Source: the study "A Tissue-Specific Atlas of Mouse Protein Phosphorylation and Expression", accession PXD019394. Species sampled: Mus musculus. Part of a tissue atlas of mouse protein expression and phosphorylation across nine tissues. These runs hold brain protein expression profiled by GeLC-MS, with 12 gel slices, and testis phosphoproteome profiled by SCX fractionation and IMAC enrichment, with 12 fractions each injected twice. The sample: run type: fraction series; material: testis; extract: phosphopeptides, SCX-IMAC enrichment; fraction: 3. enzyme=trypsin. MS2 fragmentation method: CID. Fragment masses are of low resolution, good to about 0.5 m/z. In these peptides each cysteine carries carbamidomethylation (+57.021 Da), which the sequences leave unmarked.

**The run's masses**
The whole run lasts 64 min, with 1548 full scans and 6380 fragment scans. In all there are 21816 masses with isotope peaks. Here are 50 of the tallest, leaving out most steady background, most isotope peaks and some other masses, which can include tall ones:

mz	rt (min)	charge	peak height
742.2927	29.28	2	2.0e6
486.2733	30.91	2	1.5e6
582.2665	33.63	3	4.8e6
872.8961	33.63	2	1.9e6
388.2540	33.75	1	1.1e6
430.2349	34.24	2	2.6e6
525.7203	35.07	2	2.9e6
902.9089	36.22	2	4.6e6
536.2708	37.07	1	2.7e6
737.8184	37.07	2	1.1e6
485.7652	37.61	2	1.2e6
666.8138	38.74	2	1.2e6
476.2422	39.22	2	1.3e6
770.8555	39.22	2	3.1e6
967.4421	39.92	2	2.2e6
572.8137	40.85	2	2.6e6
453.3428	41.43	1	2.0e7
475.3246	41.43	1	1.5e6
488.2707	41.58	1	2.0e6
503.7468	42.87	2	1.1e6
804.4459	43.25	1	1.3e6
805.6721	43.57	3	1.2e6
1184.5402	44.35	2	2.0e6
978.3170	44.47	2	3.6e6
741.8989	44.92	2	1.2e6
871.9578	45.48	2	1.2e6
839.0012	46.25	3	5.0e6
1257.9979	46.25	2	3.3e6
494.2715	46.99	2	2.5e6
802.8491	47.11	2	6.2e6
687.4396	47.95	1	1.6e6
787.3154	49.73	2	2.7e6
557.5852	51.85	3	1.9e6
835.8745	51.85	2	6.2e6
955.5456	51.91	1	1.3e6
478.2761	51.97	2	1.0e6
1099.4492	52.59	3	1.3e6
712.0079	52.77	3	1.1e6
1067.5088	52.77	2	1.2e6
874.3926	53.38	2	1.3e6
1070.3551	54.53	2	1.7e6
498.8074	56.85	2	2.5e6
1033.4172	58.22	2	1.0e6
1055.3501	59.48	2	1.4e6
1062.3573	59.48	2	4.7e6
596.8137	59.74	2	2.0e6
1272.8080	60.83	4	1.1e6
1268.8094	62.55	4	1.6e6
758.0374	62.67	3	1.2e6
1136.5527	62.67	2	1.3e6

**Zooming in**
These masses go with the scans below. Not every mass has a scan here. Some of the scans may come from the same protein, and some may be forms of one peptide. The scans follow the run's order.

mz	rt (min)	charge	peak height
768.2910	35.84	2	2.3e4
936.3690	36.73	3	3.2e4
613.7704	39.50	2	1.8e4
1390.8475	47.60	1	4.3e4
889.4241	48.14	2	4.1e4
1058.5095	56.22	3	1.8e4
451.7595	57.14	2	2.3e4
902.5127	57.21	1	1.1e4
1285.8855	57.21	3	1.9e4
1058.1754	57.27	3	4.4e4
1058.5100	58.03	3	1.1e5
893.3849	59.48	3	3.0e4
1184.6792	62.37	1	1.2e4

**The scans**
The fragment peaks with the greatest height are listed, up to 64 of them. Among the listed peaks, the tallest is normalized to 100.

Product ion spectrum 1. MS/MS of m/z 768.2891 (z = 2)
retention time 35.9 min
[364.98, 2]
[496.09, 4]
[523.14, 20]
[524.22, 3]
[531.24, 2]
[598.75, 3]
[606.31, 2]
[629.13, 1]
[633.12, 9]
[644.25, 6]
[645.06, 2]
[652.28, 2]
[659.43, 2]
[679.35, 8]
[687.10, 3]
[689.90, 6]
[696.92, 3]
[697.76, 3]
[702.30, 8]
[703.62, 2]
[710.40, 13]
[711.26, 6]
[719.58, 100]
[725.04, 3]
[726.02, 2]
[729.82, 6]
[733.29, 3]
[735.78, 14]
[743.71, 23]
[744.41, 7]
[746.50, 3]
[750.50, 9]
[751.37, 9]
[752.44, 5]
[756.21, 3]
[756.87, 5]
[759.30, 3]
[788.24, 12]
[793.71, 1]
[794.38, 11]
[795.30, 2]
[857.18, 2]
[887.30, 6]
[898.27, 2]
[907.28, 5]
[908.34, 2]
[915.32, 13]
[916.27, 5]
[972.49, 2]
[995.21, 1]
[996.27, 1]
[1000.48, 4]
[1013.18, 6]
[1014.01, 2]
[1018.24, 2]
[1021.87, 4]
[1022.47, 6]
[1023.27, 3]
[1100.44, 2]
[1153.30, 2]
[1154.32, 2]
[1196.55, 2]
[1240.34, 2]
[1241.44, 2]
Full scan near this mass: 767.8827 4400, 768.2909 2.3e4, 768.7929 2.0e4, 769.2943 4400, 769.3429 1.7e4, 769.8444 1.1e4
Labelled peaks: 496.09 = b4-H2O | 523.14 = y4 | 524.22 = y4 iso1 | 531.24 = b5-H3PO4 | 644.25 = b6-H3PO4 | 645.06 = b6-H3PO4 iso1 | 679.35 = y6 | 719.58 = p-H3PO4++ | 759.30 = b7-H3PO4 | 794.38 = y7 | 795.30 = y7 iso1 | 907.28 = y8 | 908.34 = y8 iso1 | 915.32 = b9-H3PO4 | 916.27 = b9-H3PO4 iso1 | 1013.18 = b9 | 1014.01 = b9 iso1 | 1022.47 = y9
Best match: S(ph)QSMDIDGVSCEK
Posterior probability: 0.95

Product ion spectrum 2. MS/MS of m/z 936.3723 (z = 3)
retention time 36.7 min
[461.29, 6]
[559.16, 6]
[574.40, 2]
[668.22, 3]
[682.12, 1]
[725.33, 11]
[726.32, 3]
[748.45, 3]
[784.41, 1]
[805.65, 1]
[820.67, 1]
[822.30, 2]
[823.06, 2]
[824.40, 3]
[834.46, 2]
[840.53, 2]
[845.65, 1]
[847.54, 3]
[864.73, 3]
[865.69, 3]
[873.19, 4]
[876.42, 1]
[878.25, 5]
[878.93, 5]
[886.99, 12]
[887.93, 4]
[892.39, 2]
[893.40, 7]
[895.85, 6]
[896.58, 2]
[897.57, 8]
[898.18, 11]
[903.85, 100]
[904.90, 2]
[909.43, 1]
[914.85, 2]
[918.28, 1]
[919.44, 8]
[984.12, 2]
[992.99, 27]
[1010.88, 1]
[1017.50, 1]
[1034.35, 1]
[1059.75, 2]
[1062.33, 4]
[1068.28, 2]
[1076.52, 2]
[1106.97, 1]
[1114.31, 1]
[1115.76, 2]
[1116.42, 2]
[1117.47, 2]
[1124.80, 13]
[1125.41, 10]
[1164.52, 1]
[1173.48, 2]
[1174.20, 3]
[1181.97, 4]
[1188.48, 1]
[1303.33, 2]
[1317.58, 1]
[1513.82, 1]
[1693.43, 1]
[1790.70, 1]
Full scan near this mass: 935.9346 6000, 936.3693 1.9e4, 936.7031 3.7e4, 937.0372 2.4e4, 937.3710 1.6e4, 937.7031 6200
Labelled peaks: 461.29 = y5 | 559.16 = b4 | 668.22 = y13++ | 725.33 = b6-H3PO4 | 726.32 = b6-H3PO4 iso1 | 748.45 = y14++ | 822.30 = b7-H3PO4 | 824.40 = b15-H3PO4++ | 840.53 = y23+++ | 847.54 = y16++ | 878.93 = y24+++ | 886.99 = y17-H2O++ | 895.85 = y17++ | 903.85 = p-H3PO4+++ | 919.44 = b8-H3PO4 | 992.99 = y19++ | 1059.75 = b18++ | 1062.33 = y10 | 1068.28 = b19-H3PO4++ | 1124.80 = y21++ or b20-H3PO4++ | 1790.70 = y17
Best match: (ac)-MDRNPS(ph)PPPPTCGSEDEEDLGGGDR
Posterior probability: 0.99

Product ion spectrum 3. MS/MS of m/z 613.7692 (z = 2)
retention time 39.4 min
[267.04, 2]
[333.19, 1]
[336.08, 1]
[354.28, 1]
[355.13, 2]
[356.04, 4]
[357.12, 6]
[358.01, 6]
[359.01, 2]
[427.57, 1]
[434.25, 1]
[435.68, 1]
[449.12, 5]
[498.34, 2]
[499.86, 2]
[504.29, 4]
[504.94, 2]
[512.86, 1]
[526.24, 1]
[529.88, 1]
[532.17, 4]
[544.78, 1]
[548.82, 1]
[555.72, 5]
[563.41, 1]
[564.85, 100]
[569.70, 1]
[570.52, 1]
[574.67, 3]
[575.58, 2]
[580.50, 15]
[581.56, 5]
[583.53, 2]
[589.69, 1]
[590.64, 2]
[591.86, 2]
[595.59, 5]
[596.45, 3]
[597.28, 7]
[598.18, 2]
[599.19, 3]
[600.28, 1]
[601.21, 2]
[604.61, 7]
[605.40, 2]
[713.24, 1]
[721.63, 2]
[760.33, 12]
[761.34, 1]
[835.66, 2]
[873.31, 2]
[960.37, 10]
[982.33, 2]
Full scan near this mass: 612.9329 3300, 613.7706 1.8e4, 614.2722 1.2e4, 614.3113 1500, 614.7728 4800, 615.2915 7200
Labelled peaks: 449.12 = b4-H2O | 532.17 = b5-H3PO4 | 564.85 = p-H3PO4++ | 597.28 = y5 | 598.18 = y5 iso1 | 760.33 = y6 | 761.34 = y6 iso1 | 873.31 = y7 | 960.37 = y8
Best match: S(ph)VSLYYTGEK
Posterior probability: 0.99

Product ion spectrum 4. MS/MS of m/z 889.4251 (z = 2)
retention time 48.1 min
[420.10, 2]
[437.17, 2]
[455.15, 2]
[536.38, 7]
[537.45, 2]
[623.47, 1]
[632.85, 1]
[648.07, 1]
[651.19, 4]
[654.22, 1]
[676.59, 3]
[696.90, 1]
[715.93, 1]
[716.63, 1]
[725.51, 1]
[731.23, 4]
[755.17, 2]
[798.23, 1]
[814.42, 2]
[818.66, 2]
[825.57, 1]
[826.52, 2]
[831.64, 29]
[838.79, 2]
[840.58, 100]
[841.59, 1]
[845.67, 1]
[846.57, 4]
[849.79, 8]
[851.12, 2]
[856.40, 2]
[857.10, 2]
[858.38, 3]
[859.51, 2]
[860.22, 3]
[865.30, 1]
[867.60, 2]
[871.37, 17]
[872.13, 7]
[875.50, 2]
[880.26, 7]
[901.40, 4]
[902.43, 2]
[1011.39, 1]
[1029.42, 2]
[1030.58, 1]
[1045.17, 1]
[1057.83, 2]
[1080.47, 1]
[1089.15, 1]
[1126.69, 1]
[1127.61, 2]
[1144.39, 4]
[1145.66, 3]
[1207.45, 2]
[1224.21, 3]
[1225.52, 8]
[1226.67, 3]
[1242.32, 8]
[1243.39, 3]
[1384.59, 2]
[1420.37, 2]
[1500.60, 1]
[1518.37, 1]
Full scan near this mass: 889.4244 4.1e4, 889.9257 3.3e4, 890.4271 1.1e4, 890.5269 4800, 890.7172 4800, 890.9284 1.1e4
Labelled peaks: 455.15 = b5-H3PO4 | 536.38 = y4 | 537.45 = y4 iso1 | 731.23 = b7-H2O | 840.58 = p-H3PO4++ | 860.22 = b8-NH3 | 880.26 = p-H2O++ | 901.40 = y7 | 902.43 = y7 iso1 | 1144.39 = b11-H3PO4 | 1207.45 = y10-H2O | 1224.21 = b11-H2O | 1225.52 = y10 | 1226.67 = y10 iso1 | 1242.32 = b11 | 1243.39 = b11 iso1
Best match: (ac)-GTQGS(ph)PVKSYDYLLK
Posterior probability: 0.99

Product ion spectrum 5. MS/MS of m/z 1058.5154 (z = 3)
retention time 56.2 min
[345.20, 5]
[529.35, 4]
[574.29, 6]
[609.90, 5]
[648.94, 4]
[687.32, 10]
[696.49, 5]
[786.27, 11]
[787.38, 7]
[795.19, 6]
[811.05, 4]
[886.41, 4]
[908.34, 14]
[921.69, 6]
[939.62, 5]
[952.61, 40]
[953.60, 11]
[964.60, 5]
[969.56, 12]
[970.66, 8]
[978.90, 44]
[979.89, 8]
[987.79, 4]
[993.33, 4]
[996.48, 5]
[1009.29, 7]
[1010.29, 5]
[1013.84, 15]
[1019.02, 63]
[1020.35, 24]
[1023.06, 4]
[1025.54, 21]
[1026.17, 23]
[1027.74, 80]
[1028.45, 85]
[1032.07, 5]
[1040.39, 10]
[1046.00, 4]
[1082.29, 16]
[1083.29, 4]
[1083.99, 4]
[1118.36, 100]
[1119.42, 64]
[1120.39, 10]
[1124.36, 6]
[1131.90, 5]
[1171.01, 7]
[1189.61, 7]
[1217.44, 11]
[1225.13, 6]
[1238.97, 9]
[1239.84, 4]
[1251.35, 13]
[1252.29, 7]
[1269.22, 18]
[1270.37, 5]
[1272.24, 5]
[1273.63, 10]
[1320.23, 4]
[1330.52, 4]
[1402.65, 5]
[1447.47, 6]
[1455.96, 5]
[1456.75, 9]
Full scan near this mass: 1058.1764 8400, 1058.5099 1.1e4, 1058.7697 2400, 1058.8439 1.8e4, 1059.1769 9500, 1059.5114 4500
Labelled peaks: 345.20 = y3 | 795.19 = y7 | 886.41 = b16++ | 908.34 = y8 | 921.69 = b17++ | 952.61 = y18++ | 969.56 = y27+++ or b18-H2O++ | 978.90 = b19-H3PO4++ or b18++ | 1019.02 = b19-H2O++ | 1020.35 = y10-H3PO4 | 1025.54 = p-H3PO4+++ | 1028.45 = b19++ | 1082.29 = y21-H3PO4++ | 1083.99 = b21-H3PO4++ | 1118.36 = y10 | 1119.42 = y10 iso1 | 1189.61 = b22++ | 1217.44 = y11 | 1238.97 = b23++ | 1251.35 = b11-H2O | 1269.22 = b11 | 1270.37 = b11 iso1 | 1273.63 = b24-H3PO4++ | 1330.52 = y12
Best match: S(ph)VSEINSDDELPGKGYALVPIIVS(ph)PSTPK picked at isotope +1
Posterior probability: 0.35
Not ruled out: SVS(ph)EINSDDELPGKGYALVPIIVS(ph)PSTPK picked at isotope +1 - 0.25; SVSEINS(ph)DDELPGKGYALVPIIVS(ph)PSTPK picked at isotope +1 - 0.20
Too few site-determining ions to place the modification firmly.

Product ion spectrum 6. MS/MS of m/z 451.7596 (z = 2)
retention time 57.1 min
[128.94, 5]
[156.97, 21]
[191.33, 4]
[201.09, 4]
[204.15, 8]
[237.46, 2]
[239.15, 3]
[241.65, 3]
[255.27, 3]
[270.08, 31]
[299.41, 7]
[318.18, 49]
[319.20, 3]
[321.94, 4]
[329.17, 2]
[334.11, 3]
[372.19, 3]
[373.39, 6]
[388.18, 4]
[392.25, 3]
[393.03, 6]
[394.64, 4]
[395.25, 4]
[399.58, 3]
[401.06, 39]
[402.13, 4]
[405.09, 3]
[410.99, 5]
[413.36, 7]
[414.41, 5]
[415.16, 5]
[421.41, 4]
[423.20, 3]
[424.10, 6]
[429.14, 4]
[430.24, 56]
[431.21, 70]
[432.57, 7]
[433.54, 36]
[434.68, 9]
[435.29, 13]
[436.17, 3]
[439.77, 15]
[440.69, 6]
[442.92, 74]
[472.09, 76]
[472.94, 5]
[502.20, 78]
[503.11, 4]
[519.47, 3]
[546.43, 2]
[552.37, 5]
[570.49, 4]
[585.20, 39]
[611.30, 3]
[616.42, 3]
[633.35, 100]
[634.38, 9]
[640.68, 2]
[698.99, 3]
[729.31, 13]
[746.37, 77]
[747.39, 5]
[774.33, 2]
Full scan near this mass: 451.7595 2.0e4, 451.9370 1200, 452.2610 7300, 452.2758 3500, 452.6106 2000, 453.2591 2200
Labelled peaks: 156.97 = b1 | 204.15 = y2 | 270.08 = b2 | 318.18 = y3 | 401.06 = b3 | 402.13 = b3 iso1 | 431.21 = y4 | 442.92 = p-H2O++ | 472.09 = b4 | 472.94 = b4 iso1 | 502.20 = y5 | 503.11 = y5 iso1 | 585.20 = b5 | 633.35 = y6 | 634.38 = y6 iso1 | 729.31 = y7-NH3 | 746.37 = y7 | 747.39 = y7 iso1
Best match: (carb)-ILMAINGK
Posterior probability: 0.90

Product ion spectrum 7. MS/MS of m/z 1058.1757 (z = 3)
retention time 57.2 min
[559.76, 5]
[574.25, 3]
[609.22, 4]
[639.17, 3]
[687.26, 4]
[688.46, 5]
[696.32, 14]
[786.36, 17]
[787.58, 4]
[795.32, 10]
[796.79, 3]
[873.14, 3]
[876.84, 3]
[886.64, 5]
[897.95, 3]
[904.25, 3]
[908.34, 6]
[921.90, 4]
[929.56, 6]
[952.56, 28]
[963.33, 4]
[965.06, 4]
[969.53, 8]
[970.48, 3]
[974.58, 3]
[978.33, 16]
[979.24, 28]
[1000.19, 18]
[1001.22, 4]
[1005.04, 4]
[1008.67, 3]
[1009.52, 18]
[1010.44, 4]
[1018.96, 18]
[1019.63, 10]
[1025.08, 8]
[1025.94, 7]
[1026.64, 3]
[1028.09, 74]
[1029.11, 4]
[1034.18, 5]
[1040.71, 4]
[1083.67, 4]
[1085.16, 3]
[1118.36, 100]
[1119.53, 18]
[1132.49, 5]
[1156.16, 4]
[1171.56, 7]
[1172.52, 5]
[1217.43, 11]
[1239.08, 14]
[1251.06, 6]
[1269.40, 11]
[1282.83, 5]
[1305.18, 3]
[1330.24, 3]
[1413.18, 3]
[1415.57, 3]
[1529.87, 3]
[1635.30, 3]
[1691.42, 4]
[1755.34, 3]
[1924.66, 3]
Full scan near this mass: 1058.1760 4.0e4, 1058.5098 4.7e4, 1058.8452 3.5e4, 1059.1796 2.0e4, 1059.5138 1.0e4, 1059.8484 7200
Labelled peaks: 559.76 = y10++ | 609.22 = y5 | 696.32 = y6 | 795.32 = y7 | 873.14 = b17-H3PO4++ | 904.25 = y17++ | 908.34 = y8 | 921.90 = b17++ | 929.56 = b18-H3PO4++ | 952.56 = y18++ | 969.53 = b18-H2O++ or y27+++ | 978.33 = b18++ | 979.24 = b19-H3PO4++ | 1000.19 = y19-H2O++ | 1009.52 = y19++ | 1018.96 = b19-H2O++ | 1028.09 = b19++ | 1118.36 = y10 | 1156.16 = b10 | 1171.56 = b11-H3PO4 | 1172.52 = b11-H3PO4 iso1 | 1217.43 = y11 | 1239.08 = b23++ | 1269.40 = b11
Best match: S(ph)VSEINSDDELPGKGYALVPIIVSPST(ph)PK
Posterior probability: 0.25
Not ruled out: SVS(ph)EINSDDELPGKGYALVPIIVSPST(ph)PK - 0.15; S(ph)VSEINSDDELPGKGYALVPIIVSPS(ph)TPK - 0.10; S(ph)VSEINSDDELPGKGYALVPIIVS(ph)PSTPK - 0.10
Too few site-determining ions to place the modification firmly.

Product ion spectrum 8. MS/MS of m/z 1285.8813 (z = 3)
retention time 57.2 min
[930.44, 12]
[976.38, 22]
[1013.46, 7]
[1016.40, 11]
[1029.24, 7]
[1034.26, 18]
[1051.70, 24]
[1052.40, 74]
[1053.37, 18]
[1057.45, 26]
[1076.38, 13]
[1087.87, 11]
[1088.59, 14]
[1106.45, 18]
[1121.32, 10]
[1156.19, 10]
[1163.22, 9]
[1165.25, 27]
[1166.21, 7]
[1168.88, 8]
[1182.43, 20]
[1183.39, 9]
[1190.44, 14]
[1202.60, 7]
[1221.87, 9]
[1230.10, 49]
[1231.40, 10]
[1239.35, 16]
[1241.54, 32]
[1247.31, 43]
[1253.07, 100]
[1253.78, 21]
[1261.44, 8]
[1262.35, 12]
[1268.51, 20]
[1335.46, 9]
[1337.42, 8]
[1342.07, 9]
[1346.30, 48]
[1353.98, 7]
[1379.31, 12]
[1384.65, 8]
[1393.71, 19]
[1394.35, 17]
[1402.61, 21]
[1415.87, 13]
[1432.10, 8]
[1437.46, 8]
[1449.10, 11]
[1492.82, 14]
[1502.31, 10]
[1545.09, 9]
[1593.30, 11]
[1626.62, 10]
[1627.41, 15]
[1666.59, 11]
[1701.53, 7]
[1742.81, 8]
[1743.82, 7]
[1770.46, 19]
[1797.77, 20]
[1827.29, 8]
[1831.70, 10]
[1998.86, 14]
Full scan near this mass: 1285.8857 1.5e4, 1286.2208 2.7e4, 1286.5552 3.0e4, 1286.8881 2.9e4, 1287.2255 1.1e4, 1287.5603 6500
Labelled peaks: 1029.24 = y20-H3PO4++ | 1052.40 = y10 | 1053.37 = y10 iso1 | 1057.45 = b18++ or y21-H3PO4++ | 1076.38 = b9-H3PO4 | 1106.45 = y21++ | 1156.19 = y22++ | 1182.43 = b20++ or y12-H3PO4 | 1230.10 = b21-H2O++ | 1253.07 = p-H3PO4+++ | 1342.07 = y25++ | 1346.30 = b23++ | 1353.98 = b24-H3PO4++ | 1393.71 = b24-H2O++ | 1402.61 = b24++ or b25-H3PO4++ | 1492.82 = y14 | 1545.09 = b27++ | 1626.62 = b13-H2O | 1666.59 = y30++ | 1701.53 = b14 | 1742.81 = y16 | 1743.82 = y16 iso1 | 1998.86 = b17
Best match: IES(ph)DEEEDFENKVGSPLDYSLVDLPSTNGQS(ph)PGK
Posterior probability: 0.55
Not ruled out: IESDEEEDFENKVGS(ph)PLDYSLVDLPSTNGQS(ph)PGK - 0.15; IES(ph)DEEEDFENKVGSPLDYSLVDLPS(ph)TNGQSPGK - 0.10; IES(ph)DEEEDFENKVGSPLDYSLVDLPST(ph)NGQSPGK - 0.05
Too few site-determining ions to place the modification firmly.

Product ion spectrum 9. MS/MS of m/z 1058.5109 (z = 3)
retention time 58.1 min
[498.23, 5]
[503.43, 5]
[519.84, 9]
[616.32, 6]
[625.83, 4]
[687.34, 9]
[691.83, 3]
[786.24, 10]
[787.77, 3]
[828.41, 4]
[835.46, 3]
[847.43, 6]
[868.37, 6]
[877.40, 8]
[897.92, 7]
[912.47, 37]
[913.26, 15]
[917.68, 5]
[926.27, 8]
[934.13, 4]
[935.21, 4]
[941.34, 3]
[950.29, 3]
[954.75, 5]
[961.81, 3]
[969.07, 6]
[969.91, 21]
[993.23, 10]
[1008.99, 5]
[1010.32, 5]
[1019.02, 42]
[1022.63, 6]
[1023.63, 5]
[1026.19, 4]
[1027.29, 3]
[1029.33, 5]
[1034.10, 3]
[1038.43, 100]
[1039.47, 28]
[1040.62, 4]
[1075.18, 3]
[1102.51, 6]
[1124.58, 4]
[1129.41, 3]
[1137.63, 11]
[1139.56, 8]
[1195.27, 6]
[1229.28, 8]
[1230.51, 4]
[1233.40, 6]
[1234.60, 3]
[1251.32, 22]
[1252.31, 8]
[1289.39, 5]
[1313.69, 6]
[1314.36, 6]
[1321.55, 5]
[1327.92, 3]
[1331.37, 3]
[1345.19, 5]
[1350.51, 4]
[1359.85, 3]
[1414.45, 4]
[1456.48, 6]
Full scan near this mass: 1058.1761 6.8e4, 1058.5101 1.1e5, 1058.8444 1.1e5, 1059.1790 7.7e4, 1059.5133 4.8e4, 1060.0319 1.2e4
Labelled peaks: 498.23 = b5-H3PO4 | 519.84 = y10++ | 616.32 = y6 | 828.41 = y8 | 835.46 = y16++ | 877.40 = b16-H3PO4++ or b7 | 912.47 = y18++ | 926.27 = b16++ | 961.81 = b17++ | 969.07 = y19++ | 1038.43 = y10 | 1039.47 = y10 iso1 | 1137.63 = y11 | 1139.56 = y22-H2O++ | 1229.28 = b22++ | 1251.32 = b11-H3PO4 | 1252.31 = b11-H3PO4 iso1 | 1331.37 = b11-H2O
Best match: S(ph)VSEINS(ph)DDELPGKGYALVPIIVSPSTPK picked at isotope +1
Posterior probability: 0.50
Not ruled out: SVS(ph)EINS(ph)DDELPGKGYALVPIIVSPSTPK picked at isotope +1 - 0.30; S(ph)VS(ph)EINSDDELPGKGYALVPIIVSPSTPK picked at isotope +1 - 0.10; S(ph)VSEIN(deam)S(ph)DDELPGKGYALVPIIVSPSTPK - 0.05

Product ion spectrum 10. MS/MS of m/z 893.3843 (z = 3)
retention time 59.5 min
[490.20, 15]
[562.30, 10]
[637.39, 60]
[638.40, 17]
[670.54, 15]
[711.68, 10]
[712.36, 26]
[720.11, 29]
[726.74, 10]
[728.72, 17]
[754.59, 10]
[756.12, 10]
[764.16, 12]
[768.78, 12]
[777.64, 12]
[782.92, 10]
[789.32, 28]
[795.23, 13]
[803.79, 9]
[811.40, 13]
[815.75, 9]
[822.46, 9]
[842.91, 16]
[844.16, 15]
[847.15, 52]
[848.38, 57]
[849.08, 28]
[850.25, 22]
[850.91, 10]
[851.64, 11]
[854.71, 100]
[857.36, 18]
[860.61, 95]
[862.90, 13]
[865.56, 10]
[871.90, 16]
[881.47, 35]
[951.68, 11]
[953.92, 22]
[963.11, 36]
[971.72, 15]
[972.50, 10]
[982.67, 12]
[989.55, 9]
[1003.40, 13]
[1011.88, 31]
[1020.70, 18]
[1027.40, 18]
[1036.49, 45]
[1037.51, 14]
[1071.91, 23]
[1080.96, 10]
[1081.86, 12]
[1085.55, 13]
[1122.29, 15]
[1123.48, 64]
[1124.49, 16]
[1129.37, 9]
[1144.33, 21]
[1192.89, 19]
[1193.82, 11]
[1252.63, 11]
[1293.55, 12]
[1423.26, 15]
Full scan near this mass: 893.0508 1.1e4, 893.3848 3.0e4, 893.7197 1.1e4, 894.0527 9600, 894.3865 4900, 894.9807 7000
Labelled peaks: 490.20 = y4 | 562.30 = y10++ | 637.39 = y5 | 638.40 = y5 iso1 | 711.68 = y13++ | 712.36 = b12-H2O++ | 728.72 = b13-H3PO4++ | 777.64 = b13++ | 789.32 = y14++ | 847.15 = y15++ | 860.61 = p-H3PO4+++ | 865.56 = b16-H3PO4++ | 971.72 = b17++ or b18-H3PO4++ | 1011.88 = b18-H2O++ | 1036.49 = y9 | 1037.51 = y9 iso1 | 1080.96 = b20-H3PO4++ | 1085.55 = b19-H2O++ | 1123.48 = y10 | 1124.49 = y10 iso1 | 1192.89 = y21++ | 1293.55 = y12
Best match: EYGST(ph)S(ph)SIDRQGLSGENVFAMLR picked at isotope +1
Posterior probability: 0.25
Not ruled out: EYGSTS(ph)S(ph)IDRQGLSGENVFAMLR picked at isotope +1 - 0.20; EYGST(ph)SS(ph)IDRQGLSGENVFAMLR picked at isotope +1 - 0.20; EYGS(ph)TS(ph)SIDRQGLSGENVFAMLR picked at isotope +1 - 0.10
Too few site-determining ions to place the modification firmly.

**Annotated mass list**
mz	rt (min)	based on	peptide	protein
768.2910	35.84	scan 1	S(ph)QSMDIDGVSCEK	Ube4b
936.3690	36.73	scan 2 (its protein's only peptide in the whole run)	(ac)-MDRNPS(ph)PPPPTCGSEDEEDLGGGDR	Saal1 (rests on one peptide)
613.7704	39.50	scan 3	S(ph)VSLYYTGEK	Ncl
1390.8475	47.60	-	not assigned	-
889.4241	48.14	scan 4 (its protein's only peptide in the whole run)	(ac)-GTQGS(ph)PVKSYDYLLK	Rab40c (rests on one peptide)
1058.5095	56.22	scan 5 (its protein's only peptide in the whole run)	S(ph)VSEINSDDELPGKGYALVPIIVS(ph)PSTPK picked at isotope +1 (site uncertain)	Tmf1 (rests on one peptide)
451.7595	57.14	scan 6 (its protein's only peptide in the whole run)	(carb)-ILMAINGK	Pgrmc1 (rests on one peptide)
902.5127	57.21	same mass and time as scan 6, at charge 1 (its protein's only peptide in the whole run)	(carb)-ILMAINGK	Pgrmc1 (rests on one peptide)
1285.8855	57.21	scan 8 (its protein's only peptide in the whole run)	IES(ph)DEEEDFENKVGSPLDYSLVDLPSTNGQS(ph)PGK (site uncertain)	Rsf1 (rests on one peptide)
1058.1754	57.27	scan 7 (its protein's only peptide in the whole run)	S(ph)VSEINSDDELPGKGYALVPIIVSPST(ph)PK (only a guess)	Tmf1, if the peptide is right (rests on one peptide)
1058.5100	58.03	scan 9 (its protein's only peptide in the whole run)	S(ph)VSEINS(ph)DDELPGKGYALVPIIVSPSTPK picked at isotope +1 (modification uncertain)	Tmf1 (rests on one peptide)
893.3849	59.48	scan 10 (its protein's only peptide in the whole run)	EYGST(ph)S(ph)SIDRQGLSGENVFAMLR picked at isotope +1 (only a guess)	Sipa1l2, if the peptide is right (rests on one peptide)
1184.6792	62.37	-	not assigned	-